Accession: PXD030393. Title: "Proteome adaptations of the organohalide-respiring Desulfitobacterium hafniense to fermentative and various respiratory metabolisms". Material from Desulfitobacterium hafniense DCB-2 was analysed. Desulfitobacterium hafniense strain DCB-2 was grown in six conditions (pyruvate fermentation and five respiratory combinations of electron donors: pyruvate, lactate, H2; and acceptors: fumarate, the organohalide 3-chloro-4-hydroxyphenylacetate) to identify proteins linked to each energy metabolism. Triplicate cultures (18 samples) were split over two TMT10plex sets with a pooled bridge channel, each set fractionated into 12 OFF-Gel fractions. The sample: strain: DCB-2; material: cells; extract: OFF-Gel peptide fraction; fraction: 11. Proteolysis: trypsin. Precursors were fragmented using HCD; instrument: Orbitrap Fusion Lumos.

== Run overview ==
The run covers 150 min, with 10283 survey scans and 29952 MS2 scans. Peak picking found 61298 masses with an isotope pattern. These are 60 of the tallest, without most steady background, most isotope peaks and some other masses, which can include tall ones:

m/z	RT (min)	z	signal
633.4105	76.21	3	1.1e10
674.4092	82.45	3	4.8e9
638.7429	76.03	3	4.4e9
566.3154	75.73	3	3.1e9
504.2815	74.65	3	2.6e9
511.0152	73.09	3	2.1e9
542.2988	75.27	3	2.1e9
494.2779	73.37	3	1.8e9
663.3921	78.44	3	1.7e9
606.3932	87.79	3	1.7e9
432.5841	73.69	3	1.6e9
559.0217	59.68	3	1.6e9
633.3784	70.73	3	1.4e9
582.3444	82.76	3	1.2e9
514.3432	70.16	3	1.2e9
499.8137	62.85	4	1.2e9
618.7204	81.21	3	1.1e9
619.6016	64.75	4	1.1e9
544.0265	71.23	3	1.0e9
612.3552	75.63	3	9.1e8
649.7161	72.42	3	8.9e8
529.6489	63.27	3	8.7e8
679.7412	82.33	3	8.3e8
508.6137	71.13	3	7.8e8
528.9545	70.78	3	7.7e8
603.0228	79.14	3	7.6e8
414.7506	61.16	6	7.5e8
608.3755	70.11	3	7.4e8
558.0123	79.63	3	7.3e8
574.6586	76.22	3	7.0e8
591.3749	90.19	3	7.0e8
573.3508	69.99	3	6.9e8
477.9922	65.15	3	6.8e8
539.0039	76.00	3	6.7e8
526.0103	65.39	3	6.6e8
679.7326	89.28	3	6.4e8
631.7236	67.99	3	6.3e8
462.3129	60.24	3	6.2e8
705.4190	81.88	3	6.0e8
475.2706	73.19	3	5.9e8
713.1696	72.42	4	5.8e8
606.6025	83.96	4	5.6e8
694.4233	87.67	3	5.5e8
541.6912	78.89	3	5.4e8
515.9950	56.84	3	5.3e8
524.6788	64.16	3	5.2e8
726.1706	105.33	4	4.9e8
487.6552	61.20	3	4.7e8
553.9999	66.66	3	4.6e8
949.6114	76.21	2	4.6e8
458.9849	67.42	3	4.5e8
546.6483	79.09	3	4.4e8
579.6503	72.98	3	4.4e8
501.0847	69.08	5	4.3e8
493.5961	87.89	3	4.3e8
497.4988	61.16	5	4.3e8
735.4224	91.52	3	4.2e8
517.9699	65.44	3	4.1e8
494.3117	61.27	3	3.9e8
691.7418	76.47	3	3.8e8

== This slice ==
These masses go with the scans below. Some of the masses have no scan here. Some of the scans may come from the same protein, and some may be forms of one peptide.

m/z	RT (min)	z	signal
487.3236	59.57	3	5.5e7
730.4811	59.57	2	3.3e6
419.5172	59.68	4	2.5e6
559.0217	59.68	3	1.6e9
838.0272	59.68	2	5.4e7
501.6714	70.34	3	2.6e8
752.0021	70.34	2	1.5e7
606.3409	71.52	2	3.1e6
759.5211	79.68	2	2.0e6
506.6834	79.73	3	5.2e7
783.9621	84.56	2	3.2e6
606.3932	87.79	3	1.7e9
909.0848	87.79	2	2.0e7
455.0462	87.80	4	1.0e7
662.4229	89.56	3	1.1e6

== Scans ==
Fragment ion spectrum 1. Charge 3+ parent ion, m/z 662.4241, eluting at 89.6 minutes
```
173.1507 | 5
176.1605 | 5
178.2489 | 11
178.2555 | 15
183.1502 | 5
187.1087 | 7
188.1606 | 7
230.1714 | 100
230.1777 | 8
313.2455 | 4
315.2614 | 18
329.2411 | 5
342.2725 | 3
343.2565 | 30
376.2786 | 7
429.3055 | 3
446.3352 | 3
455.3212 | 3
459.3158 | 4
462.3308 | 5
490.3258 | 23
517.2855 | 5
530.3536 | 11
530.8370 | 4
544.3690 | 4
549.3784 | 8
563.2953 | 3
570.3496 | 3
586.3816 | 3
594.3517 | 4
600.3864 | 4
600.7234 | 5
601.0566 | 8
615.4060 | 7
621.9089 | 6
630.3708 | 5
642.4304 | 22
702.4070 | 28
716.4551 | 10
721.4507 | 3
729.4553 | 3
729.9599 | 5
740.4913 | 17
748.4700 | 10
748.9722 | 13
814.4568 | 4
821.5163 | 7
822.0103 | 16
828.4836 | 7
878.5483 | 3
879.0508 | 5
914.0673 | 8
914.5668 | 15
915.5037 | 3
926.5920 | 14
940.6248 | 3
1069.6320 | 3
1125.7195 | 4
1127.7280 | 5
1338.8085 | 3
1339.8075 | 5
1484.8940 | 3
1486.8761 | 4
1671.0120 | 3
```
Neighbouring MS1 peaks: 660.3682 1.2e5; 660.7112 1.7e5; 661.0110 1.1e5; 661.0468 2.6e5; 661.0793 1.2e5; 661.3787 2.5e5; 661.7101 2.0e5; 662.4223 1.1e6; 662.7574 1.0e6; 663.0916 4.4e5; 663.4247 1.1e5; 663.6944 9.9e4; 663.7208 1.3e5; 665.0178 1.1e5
Assigned peaks: 187.11 = y2 +PA; 544.37 = y3 +K(+229.16); 615.41 = y4 +A; 716.46 = y5 +T; 926.59 = y7 +PI; 642.43 = y8^2 +K(+229.16); 748.47 = y10^2 +PD; 822.01 = y11^2 +F; 343.26 = b1 +(+229.16)-I; 490.33 = b2 +F; 702.41 = b4 +PD; 721.45 = b9^2; 570.35 = b6-NH3^2; 315.26 = a1; 462.33 = a2; 530.35 = int(TAK(+229.16)); 740.49 = int(PITAK(+229.16)); 230.17 = tag ion; 748.97 = y10^2 13C
Assignment: (+229.16)-IFPDK(+229.16)PITAK(+229.16)PA (0.99)
Protein: Large ribosomal subunit protein uL16 (rplP, B8G1X3)

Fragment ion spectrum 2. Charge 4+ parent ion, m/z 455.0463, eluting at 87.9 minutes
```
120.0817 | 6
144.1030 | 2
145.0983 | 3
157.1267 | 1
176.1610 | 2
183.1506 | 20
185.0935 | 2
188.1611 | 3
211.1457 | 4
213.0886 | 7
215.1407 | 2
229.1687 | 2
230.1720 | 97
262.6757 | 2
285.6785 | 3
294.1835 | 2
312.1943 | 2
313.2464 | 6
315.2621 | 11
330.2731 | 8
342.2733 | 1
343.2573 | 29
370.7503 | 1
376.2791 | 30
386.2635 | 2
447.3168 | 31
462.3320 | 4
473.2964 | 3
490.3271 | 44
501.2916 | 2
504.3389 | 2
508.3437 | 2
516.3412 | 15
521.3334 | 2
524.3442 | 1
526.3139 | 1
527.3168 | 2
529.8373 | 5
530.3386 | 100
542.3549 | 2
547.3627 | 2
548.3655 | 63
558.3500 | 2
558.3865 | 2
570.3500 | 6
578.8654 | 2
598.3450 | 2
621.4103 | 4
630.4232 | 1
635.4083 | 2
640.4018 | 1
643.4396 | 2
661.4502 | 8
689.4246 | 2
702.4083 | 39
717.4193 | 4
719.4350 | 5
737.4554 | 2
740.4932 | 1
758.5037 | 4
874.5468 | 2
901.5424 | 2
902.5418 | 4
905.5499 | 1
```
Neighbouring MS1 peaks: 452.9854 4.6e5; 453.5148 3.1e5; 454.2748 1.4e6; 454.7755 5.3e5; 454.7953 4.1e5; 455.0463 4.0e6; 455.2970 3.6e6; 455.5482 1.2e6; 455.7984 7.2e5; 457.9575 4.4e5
Compared with scan 1, the neutral mass is about 168.09 Da lighter. Shared peaks include scan 1's b1, b2 and b4. Shifted by that mass, divided by the ion's charge: that scan's y3 to 376.28 (y1 here), y4 to 447.32 (y2 here), y5 to 548.37 (y3 here), y7 to 758.50 (y5 here), y8^2 to 558.39 (y6^2 here).
Assigned peaks: 376.28 = y1 +K(+229.16); 447.32 = y2 +A; 548.37 = y3 +T; 661.45 = y4 +I; 758.50 = y5 +P; 558.39 = y6^2 +K(+229.16); 343.26 = b1 +(+229.16)-I; 490.33 = b2 +F; 702.41 = b4 +PD; 530.34 = b5^2 +K(+229.16); 578.87 = b6^2 +P; 635.41 = b7^2 +I; 643.44 = y4-H2O; 740.49 = y5-H2O; 370.75 = y5-H2O^2; 521.33 = b5-H2O^2; 570.35 = b6-NH3^2; 315.26 = a1; 462.33 = a2; 183.15 = int(PI-CO); 185.09 = int(PD-CO); 211.15 = int(PI); 213.09 = int(PD); 215.14 = int(IT); 294.18 = int(PIT-H2O); 312.19 = int(PIT); 473.30 = int(DK(+229.16)); 717.42 = int(FPDK(+229.16)); 120.08 = imm(F); 230.17 = tag ion
Assignment: (+229.16)-IFPDK(+229.16)PITAK(+229.16) (0.99)
Protein: Large ribosomal subunit protein uL16 (rplP, B8G1X3)

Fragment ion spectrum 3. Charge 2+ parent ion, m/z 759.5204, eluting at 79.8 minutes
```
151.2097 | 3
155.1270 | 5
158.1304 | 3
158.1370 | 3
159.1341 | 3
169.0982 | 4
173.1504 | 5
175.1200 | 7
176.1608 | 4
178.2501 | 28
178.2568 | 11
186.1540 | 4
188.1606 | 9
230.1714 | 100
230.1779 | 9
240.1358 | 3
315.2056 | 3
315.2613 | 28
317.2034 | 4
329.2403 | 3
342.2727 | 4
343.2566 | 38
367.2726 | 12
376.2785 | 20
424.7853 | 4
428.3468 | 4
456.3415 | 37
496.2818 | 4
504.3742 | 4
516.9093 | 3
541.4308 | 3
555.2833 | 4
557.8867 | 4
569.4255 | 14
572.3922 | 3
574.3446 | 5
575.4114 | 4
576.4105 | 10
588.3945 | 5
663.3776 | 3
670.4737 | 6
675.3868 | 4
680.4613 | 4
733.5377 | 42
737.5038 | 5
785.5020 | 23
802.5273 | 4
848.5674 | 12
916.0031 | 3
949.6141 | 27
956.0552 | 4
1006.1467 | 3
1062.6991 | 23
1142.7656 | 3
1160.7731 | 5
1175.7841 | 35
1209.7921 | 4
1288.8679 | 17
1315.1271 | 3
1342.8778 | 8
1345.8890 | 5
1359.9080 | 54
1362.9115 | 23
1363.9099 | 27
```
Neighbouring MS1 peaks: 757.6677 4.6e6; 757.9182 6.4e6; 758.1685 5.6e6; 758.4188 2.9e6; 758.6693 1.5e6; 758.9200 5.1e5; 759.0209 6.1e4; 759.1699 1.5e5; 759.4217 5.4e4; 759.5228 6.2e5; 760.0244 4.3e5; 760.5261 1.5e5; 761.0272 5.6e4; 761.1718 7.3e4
Assigned peaks: 376.28 = y1 +K(+229.16); 733.54 = y2 +K(+229.16); 848.57 = y3 +D; 949.61 = y4 +T; 1062.70 = y5 +I; 1175.78 = y6 +L; 588.39 = y6^2; 343.26 = b1 +(+229.16)-I; 456.34 = b2 +L; 569.43 = b3 +I; 670.47 = b4 +T; 785.50 = b5 +D; 1142.77 = b6 +K(+229.16); 315.26 = a1; 428.35 = a2; 541.43 = a3; 574.34 = int(TDK(+229.16)); 230.17 = tag ion
Assignment: (+229.16)-ILITDK(+229.16)K(+229.16) (0.99)
Protein: Chaperonin GroEL (groEL, B8FNT7)

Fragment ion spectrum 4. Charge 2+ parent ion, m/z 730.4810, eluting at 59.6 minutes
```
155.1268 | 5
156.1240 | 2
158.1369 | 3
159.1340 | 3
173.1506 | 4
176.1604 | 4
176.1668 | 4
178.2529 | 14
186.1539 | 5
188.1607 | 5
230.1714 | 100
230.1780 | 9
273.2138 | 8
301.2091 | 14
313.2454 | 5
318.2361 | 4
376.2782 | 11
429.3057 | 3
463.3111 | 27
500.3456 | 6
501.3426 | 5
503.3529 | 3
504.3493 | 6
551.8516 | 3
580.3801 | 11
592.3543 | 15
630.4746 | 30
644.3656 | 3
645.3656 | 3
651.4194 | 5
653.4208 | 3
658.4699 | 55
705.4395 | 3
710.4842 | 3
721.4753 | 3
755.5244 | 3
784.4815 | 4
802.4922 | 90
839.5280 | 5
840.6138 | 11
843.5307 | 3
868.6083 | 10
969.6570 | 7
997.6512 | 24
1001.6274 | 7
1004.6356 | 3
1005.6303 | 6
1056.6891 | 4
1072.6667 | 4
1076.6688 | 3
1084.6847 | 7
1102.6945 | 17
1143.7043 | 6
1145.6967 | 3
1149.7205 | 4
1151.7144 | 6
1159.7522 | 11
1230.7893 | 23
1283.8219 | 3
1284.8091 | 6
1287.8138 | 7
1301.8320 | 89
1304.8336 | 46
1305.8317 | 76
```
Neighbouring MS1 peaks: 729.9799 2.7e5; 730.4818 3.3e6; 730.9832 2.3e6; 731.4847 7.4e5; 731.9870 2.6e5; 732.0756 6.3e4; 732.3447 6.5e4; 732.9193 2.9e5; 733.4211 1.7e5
Assigned peaks: 376.28 = y1 +K(+229.16); 463.31 = y2 +S; 592.35 = y3 +E; 705.44 = y4 +I; 802.49 = y5 +P; 1159.75 = y6 +K(+229.16); 580.38 = y6^2; 301.21 = b1 +(+229.16)-A; 658.47 = b2 +K(+229.16); 755.52 = b3 +P; 868.61 = b4 +I; 997.65 = b5 +E; 1084.68 = b6 +S; 784.48 = y5-H2O; 273.21 = a1; 630.47 = a2; 840.61 = a4; 969.66 = a5; 1056.69 = a6; 721.48 = p-H2O^2; 230.17 = tag ion
Assignment: (+229.16)-AK(+229.16)PIESK(+229.16) (0.99)
Protein: Chaperonin GroEL (groEL, B8FNT7)

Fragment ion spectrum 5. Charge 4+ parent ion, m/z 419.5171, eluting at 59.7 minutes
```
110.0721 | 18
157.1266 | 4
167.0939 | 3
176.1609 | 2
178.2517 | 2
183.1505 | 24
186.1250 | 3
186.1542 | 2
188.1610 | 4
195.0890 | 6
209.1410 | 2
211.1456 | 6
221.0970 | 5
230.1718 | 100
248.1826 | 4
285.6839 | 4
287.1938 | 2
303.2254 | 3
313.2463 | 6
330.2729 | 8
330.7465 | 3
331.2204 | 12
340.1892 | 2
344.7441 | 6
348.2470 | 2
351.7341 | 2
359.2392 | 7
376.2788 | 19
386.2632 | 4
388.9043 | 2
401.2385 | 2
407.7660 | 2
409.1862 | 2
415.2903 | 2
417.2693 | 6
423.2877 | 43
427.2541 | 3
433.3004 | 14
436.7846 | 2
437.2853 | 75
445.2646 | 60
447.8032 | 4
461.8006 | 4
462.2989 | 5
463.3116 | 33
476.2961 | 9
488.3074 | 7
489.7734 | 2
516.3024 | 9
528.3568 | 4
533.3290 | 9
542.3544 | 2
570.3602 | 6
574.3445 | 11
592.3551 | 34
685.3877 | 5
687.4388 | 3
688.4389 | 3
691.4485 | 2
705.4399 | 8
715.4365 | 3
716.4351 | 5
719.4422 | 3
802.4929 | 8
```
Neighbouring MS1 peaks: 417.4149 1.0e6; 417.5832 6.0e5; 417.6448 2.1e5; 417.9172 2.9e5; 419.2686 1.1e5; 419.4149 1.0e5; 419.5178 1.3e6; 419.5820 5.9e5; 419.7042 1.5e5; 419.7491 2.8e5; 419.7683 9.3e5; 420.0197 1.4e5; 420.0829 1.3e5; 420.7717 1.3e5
Relative to scan 4, this peptide measures about 215.09 Da heavier. The peaks in common include that scan's y1, y2, y3, y4 and y5. Moved by the same mass: that scan's b1 to 516.30 (b3 here).
Assigned peaks: 376.28 = y1 +K(+229.16); 463.31 = y2 +S; 592.36 = y3 +E; 705.44 = y4 +I; 802.49 = y5 +P; 331.22 = b1 +(+229.16)-T; 445.26 = b2 +N; 516.30 = b3 +A; 437.29 = b4^2 +K(+229.16); 542.35 = b6^2 +PI; 574.34 = y3-H2O; 427.25 = b2-H2O; 303.23 = a1; 417.27 = a2; 488.31 = a3; 183.15 = int(PI-CO); 211.15 = int(PI); 340.19 = int(PIE); 230.17 = tag ion
Assignment: (+229.16)-TNAK(+229.16)PIESK(+229.16) (0.99)
Protein: Chaperonin GroEL (groEL, B8FNT7)

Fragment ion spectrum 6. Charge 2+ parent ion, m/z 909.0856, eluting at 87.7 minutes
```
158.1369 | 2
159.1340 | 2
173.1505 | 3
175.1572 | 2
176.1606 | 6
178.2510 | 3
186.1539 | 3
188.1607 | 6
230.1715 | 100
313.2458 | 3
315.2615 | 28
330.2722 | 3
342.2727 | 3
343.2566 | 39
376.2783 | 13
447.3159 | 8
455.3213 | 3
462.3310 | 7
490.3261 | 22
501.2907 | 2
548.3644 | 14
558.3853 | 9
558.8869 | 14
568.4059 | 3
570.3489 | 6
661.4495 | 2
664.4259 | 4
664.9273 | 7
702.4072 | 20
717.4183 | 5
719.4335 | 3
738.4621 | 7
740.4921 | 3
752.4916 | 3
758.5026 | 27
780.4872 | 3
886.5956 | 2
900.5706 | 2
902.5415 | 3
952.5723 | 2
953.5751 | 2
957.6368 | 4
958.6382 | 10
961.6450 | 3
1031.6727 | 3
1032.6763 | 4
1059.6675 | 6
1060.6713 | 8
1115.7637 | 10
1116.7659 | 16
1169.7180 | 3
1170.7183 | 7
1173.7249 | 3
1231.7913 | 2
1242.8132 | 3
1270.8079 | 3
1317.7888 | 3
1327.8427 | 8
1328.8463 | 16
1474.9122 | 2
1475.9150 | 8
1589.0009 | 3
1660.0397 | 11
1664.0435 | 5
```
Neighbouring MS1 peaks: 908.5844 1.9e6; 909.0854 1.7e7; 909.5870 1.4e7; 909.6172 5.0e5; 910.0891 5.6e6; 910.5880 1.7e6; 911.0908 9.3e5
Same neutral mass as scan 2, in a different charge state and at about the same time. The peaks in common include that scan's b2, b4, y1, y2, y3, y4, y5 and y6^2.
Assigned peaks: 376.28 = y1 +K(+229.16); 447.32 = y2 +A; 548.36 = y3 +T; 661.45 = y4 +I; 758.50 = y5 +P; 1115.76 = y6 +K(+229.16); 558.39 = y6^2; 1327.84 = y8 +PD; 664.43 = y8^2; 1474.91 = y9 +F; 343.26 = b1 +(+229.16)-I; 490.33 = b2 +F; 702.41 = b4 +PD; 1059.67 = b5 +K(+229.16); 740.49 = y5-H2O; 570.35 = b6-NH3^2; 315.26 = a1; 462.33 = a2; 1031.67 = a5; 900.57 = p-NH3^2; 455.32 = int(K(+229.16)P); 568.41 = int(K(+229.16)PI); 717.42 = int(FPDK(+229.16)); 780.49 = int(PDK(+229.16)PI); 230.17 = tag ion; 1032.68 = a5 13C
Assignment: (+229.16)-IFPDK(+229.16)PITAK(+229.16) (0.99)
Protein: Large ribosomal subunit protein uL16 (rplP, B8G1X3)

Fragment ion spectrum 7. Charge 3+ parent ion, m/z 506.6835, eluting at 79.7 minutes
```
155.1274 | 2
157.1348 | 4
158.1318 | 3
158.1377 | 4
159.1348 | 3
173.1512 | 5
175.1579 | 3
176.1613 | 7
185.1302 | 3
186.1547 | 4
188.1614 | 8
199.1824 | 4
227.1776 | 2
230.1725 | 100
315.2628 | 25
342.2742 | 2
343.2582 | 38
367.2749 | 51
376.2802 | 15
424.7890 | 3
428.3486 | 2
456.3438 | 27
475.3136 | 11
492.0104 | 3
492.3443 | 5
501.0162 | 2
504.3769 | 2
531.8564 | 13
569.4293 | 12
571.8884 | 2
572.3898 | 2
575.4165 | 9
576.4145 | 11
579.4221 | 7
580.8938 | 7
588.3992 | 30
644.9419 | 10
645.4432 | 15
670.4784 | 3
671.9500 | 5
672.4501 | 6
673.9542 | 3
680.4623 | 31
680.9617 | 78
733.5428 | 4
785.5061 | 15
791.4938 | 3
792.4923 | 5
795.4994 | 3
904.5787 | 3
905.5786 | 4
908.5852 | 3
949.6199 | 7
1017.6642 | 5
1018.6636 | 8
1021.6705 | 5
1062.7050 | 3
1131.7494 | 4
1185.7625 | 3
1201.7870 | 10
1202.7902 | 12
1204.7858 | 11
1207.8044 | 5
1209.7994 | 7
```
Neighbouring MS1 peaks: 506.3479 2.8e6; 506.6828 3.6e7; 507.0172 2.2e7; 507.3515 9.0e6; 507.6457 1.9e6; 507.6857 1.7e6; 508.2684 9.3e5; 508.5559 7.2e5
Same neutral mass as scan 3, in a different charge state and at about the same time. Recurring here: scan 3's b3, b4, b5, y1, y2, y4, y5 and y6^2.
Assigned peaks: 376.28 = y1 +K(+229.16); 733.54 = y2 +K(+229.16); 367.27 = y2^2; 424.79 = y3^2 +D; 949.62 = y4 +T; 475.31 = y4^2; 1062.71 = y5 +I; 531.86 = y5^2; 588.40 = y6^2 +L; 343.26 = b1 +(+229.16)-I; 456.34 = b2 +L; 569.43 = b3 +I; 670.48 = b4 +T; 785.51 = b5 +D; 571.89 = b6^2 +K(+229.16); 315.26 = a1; 428.35 = a2; 230.17 = tag ion; 572.39 = b6^2 13C
Assignment: (+229.16)-ILITDK(+229.16)K(+229.16) (0.99)
Protein: Chaperonin GroEL (groEL, B8FNT7)

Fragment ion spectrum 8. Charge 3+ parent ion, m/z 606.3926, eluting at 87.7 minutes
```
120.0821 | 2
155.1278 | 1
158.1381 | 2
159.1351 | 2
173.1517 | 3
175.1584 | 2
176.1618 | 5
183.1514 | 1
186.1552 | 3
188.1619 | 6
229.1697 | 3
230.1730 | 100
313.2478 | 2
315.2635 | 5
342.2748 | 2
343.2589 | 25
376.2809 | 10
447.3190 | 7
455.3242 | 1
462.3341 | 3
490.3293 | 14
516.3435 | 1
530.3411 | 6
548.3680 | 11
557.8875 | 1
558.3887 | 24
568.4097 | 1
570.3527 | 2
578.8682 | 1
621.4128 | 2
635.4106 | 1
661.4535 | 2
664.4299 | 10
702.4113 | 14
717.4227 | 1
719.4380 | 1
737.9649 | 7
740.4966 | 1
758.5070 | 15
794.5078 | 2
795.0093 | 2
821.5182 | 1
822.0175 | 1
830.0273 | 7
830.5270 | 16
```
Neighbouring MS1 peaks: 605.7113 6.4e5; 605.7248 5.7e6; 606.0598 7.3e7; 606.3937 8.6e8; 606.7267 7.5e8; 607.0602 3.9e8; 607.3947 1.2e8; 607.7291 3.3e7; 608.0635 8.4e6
The same neutral mass as scan 2, in a different charge state and at about the same time. The peaks in common include scan 2's b6^2, b7^2, y1, y2, y3, y4, y5 and y6^2.
Assigned peaks: 376.28 = y1 +K(+229.16); 447.32 = y2 +A; 548.37 = y3 +T; 661.45 = y4 +I; 758.51 = y5 +P; 558.39 = y6^2 +K(+229.16); 664.43 = y8^2 +PD; 737.96 = y9^2 +F; 343.26 = b1 +(+229.16)-I; 490.33 = b2 +F; 702.41 = b4 +PD; 530.34 = b5^2 +K(+229.16); 578.87 = b6^2 +P; 635.41 = b7^2 +I; 740.50 = y5-H2O; 570.35 = b6-NH3^2; 315.26 = a1; 462.33 = a2; 455.32 = int(K(+229.16)P); 568.41 = int(K(+229.16)PI); 717.42 = int(FPDK(+229.16)); 120.08 = imm(F); 230.17 = tag ion
Assignment: (+229.16)-IFPDK(+229.16)PITAK(+229.16) (0.99)
Protein: Large ribosomal subunit protein uL16 (rplP, B8G1X3)

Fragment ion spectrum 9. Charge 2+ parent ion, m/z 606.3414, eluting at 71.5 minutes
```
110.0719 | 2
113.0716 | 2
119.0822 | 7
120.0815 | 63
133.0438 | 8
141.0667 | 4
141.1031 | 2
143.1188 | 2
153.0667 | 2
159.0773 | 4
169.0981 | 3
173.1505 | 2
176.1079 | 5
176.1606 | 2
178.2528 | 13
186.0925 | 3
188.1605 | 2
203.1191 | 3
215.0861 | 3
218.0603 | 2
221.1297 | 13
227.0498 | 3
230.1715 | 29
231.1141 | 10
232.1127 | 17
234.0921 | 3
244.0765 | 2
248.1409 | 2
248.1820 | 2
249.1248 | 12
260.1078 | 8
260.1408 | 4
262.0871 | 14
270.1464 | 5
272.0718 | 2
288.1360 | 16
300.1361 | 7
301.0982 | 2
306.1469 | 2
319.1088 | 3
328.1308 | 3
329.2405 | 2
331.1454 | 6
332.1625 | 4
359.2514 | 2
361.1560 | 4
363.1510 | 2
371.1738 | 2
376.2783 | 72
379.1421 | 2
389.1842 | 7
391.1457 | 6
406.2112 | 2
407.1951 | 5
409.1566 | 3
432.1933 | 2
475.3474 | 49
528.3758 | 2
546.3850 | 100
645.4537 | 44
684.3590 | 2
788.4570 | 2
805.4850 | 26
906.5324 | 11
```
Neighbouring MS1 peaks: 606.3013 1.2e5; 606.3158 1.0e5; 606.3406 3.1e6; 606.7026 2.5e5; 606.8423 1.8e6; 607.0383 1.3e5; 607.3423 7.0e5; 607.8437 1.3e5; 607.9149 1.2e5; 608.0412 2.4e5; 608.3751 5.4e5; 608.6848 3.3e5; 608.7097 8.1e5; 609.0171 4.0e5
Assigned peaks: 376.28 = y1 +K(+229.16); 475.35 = y2 +V; 546.39 = y3 +A; 645.45 = y4 +V; 805.49 = y5 +C(+57.02); 906.53 = y6 +T; 159.08 = b2 +GT; 306.15 = b3 +F; 407.20 = b4 +T; 359.25 = y1-NH3; 528.38 = y3-H2O; 788.46 = y5-NH3; 141.07 = b2-H2O; 288.14 = b3-H2O; 389.18 = b4-H2O; 221.13 = int(TF-CO); 231.11 = int(TF-H2O); 232.11 = int(C(+57.02)V-CO); 234.09 = int(TC(+57.02)-CO); 244.08 = int(TC(+57.02)-H2O); 249.12 = int(TF); 260.11 = int(C(+57.02)V); 262.09 = int(TC(+57.02)); 331.15 = int(C(+57.02)VA); 361.16 = int(TC(+57.02)V); 391.15 = int(FTC(+57.02)-H2O); 409.16 = int(FTC(+57.02)); 432.19 = int(TC(+57.02)VA); 120.08 = imm(F); 133.04 = imm(C(cam)); 230.17 = tag ion
Assignment: GTFTC(+57.02)VAVK(+229.16) (0.99)
Protein: Chaperonin GroEL (groEL, B8FNT7)

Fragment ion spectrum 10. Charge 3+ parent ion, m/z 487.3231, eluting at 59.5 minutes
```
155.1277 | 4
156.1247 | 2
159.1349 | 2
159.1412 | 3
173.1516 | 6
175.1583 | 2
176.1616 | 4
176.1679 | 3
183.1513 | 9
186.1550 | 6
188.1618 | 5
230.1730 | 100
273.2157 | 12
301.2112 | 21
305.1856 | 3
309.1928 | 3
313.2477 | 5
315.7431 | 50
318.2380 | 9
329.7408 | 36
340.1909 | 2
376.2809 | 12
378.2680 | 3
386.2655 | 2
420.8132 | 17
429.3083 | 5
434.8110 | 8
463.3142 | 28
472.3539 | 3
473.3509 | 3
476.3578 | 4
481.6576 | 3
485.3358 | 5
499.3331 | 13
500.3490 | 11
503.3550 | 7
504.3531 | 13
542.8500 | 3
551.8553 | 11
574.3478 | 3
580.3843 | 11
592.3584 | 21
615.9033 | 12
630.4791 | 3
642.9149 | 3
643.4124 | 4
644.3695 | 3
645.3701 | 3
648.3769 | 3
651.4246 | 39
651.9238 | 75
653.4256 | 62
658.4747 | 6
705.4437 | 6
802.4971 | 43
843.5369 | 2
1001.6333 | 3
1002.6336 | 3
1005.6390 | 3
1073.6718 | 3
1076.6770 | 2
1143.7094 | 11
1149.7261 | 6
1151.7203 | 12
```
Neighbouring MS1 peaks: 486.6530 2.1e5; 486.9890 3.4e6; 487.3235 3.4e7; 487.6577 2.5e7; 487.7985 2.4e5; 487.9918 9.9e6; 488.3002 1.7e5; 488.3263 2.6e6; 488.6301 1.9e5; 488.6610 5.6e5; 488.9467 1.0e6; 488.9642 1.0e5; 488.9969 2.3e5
The same neutral mass as scan 4, in a different charge state and at about the same time. The peaks in common include scan 4's b1, b2, y1, y2, y3, y4, y5 and y6^2.
Assigned peaks: 376.28 = y1 +K(+229.16); 463.31 = y2 +S; 592.36 = y3 +E; 705.44 = y4 +I; 802.50 = y5 +P; 580.38 = y6^2 +K(+229.16); 301.21 = b1 +(+229.16)-A; 658.47 = b2 +K(+229.16); 329.74 = b2^2; 378.27 = b3^2 +P; 434.81 = b4^2 +I; 499.33 = b5^2 +E; 542.85 = b6^2 +S; 574.35 = y3-H2O; 273.22 = a1; 630.48 = a2; 340.19 = int(PIE); 230.17 = tag ion
Assignment: (+229.16)-AK(+229.16)PIESK(+229.16) (0.99)
Protein: Chaperonin GroEL (groEL, B8FNT7)

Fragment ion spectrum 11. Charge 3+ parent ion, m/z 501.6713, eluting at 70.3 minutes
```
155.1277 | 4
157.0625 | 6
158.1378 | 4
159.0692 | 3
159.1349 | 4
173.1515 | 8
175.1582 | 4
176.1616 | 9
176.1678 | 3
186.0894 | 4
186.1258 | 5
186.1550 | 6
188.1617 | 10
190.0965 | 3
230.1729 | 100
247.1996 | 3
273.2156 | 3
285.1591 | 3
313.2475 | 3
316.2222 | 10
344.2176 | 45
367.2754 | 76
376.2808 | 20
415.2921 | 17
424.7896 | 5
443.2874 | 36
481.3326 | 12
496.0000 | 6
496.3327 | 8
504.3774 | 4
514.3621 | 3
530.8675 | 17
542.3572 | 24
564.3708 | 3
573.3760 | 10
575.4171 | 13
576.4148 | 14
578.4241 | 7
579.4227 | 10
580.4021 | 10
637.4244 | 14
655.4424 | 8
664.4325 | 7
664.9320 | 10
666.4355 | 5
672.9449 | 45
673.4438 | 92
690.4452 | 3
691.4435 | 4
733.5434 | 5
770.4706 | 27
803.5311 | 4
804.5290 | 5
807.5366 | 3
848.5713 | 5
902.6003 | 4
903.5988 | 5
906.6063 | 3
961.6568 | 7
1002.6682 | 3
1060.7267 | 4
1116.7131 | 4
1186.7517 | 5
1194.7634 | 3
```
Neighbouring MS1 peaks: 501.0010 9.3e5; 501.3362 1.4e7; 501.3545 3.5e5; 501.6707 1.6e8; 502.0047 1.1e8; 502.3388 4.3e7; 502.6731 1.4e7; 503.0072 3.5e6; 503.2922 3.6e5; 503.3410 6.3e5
Assigned peaks: 376.28 = y1 +K(+229.16); 733.54 = y2 +K(+229.16); 367.28 = y2^2; 848.57 = y3 +D; 424.79 = y3^2; 961.66 = y4 +L; 481.33 = y4^2; 1060.73 = y5 +V; 530.87 = y5^2; 580.40 = y6^2 +V; 344.22 = b1 +(+229.16)-N; 443.29 = b2 +V; 542.36 = b3 +V; 655.44 = b4 +L; 770.47 = b5 +D; 564.37 = b6^2 +K(+229.16); 316.22 = a1; 415.29 = a2; 514.36 = a3; 496.00 = p-NH3^3; 230.17 = tag ion; 496.33 = p-NH3^3 13C
Assignment: (+229.16)-NVVLDK(+229.16)K(+229.16) (0.99)
Protein: Chaperonin GroEL (groEL, B8FNT7)

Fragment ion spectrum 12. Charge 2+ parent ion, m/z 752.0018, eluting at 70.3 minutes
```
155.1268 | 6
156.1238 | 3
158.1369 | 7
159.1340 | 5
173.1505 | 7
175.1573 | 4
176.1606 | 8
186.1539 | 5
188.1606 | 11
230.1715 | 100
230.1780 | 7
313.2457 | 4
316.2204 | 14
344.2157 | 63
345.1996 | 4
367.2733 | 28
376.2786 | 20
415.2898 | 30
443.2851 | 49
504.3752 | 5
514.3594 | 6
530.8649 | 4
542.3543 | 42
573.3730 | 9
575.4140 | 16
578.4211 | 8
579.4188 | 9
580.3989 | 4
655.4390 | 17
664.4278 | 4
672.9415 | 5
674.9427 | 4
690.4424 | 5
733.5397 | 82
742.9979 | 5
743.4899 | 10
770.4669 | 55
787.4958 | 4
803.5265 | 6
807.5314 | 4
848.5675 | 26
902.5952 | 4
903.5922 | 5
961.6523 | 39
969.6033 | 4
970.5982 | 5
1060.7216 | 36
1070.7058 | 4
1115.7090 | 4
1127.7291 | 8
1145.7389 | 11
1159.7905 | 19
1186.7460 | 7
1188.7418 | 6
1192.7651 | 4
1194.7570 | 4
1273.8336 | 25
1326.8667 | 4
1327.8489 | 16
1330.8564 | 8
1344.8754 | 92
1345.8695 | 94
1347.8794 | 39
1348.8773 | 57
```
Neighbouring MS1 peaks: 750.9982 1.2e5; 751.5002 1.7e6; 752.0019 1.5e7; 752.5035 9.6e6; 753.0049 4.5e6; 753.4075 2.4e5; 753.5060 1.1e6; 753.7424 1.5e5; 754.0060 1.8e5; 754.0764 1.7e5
The same neutral mass as scan 11, in a different charge state and at about the same time. Shared peaks include that scan's b5, y1, y2, y3, y4, y5, y5^2 and y6^2.
Assigned peaks: 376.28 = y1 +K(+229.16); 733.54 = y2 +K(+229.16); 848.57 = y3 +D; 961.65 = y4 +L; 1060.72 = y5 +V; 530.86 = y5^2; 1159.79 = y6 +V; 580.40 = y6^2; 344.22 = b1 +(+229.16)-N; 443.29 = b2 +V; 542.35 = b3 +V; 655.44 = b4 +L; 770.47 = b5 +D; 1127.73 = b6 +K(+229.16); 316.22 = a1; 415.29 = a2; 514.36 = a3; 743.00 = p-H2O^2; 743.49 = p-NH3^2; 230.17 = tag ion
Assignment: (+229.16)-NVVLDK(+229.16)K(+229.16) (0.99)
Protein: Chaperonin GroEL (groEL, B8FNT7)

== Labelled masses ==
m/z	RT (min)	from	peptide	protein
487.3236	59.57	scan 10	(+229.16)-AK(+229.16)PIESK(+229.16)	groEL
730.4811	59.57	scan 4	(+229.16)-AK(+229.16)PIESK(+229.16)	groEL
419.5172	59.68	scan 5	(+229.16)-TNAK(+229.16)PIESK(+229.16)	groEL
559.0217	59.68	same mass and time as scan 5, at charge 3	(+229.16)-TNAK(+229.16)PIESK(+229.16)	groEL
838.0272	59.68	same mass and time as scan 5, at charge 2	(+229.16)-TNAK(+229.16)PIESK(+229.16)	groEL
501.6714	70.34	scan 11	(+229.16)-NVVLDK(+229.16)K(+229.16)	groEL
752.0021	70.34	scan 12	(+229.16)-NVVLDK(+229.16)K(+229.16)	groEL
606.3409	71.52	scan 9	GTFTC(+57.02)VAVK(+229.16)	groEL
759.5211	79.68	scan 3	(+229.16)-ILITDK(+229.16)K(+229.16)	groEL
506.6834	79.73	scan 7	(+229.16)-ILITDK(+229.16)K(+229.16)	groEL
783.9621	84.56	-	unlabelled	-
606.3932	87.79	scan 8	(+229.16)-IFPDK(+229.16)PITAK(+229.16)	rplP
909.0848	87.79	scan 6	(+229.16)-IFPDK(+229.16)PITAK(+229.16)	rplP
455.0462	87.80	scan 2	(+229.16)-IFPDK(+229.16)PITAK(+229.16)	rplP
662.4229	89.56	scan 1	(+229.16)-IFPDK(+229.16)PITAK(+229.16)PA	rplP

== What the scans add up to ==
- Scans 1, 2, 6 and 8: 2 peptides of Large ribosomal subunit protein uL16 (rplP, B8G1X3). These scans cover residues 68-79 of its 145 residues.
- Scans 3, 4, 5, 7, 9, 10, 11 and 12: 5 peptides of Chaperonin GroEL (groEL, B8FNT7). These scans cover residues 36-42, 132-140, 218-224 and 267-275 of its 544 residues.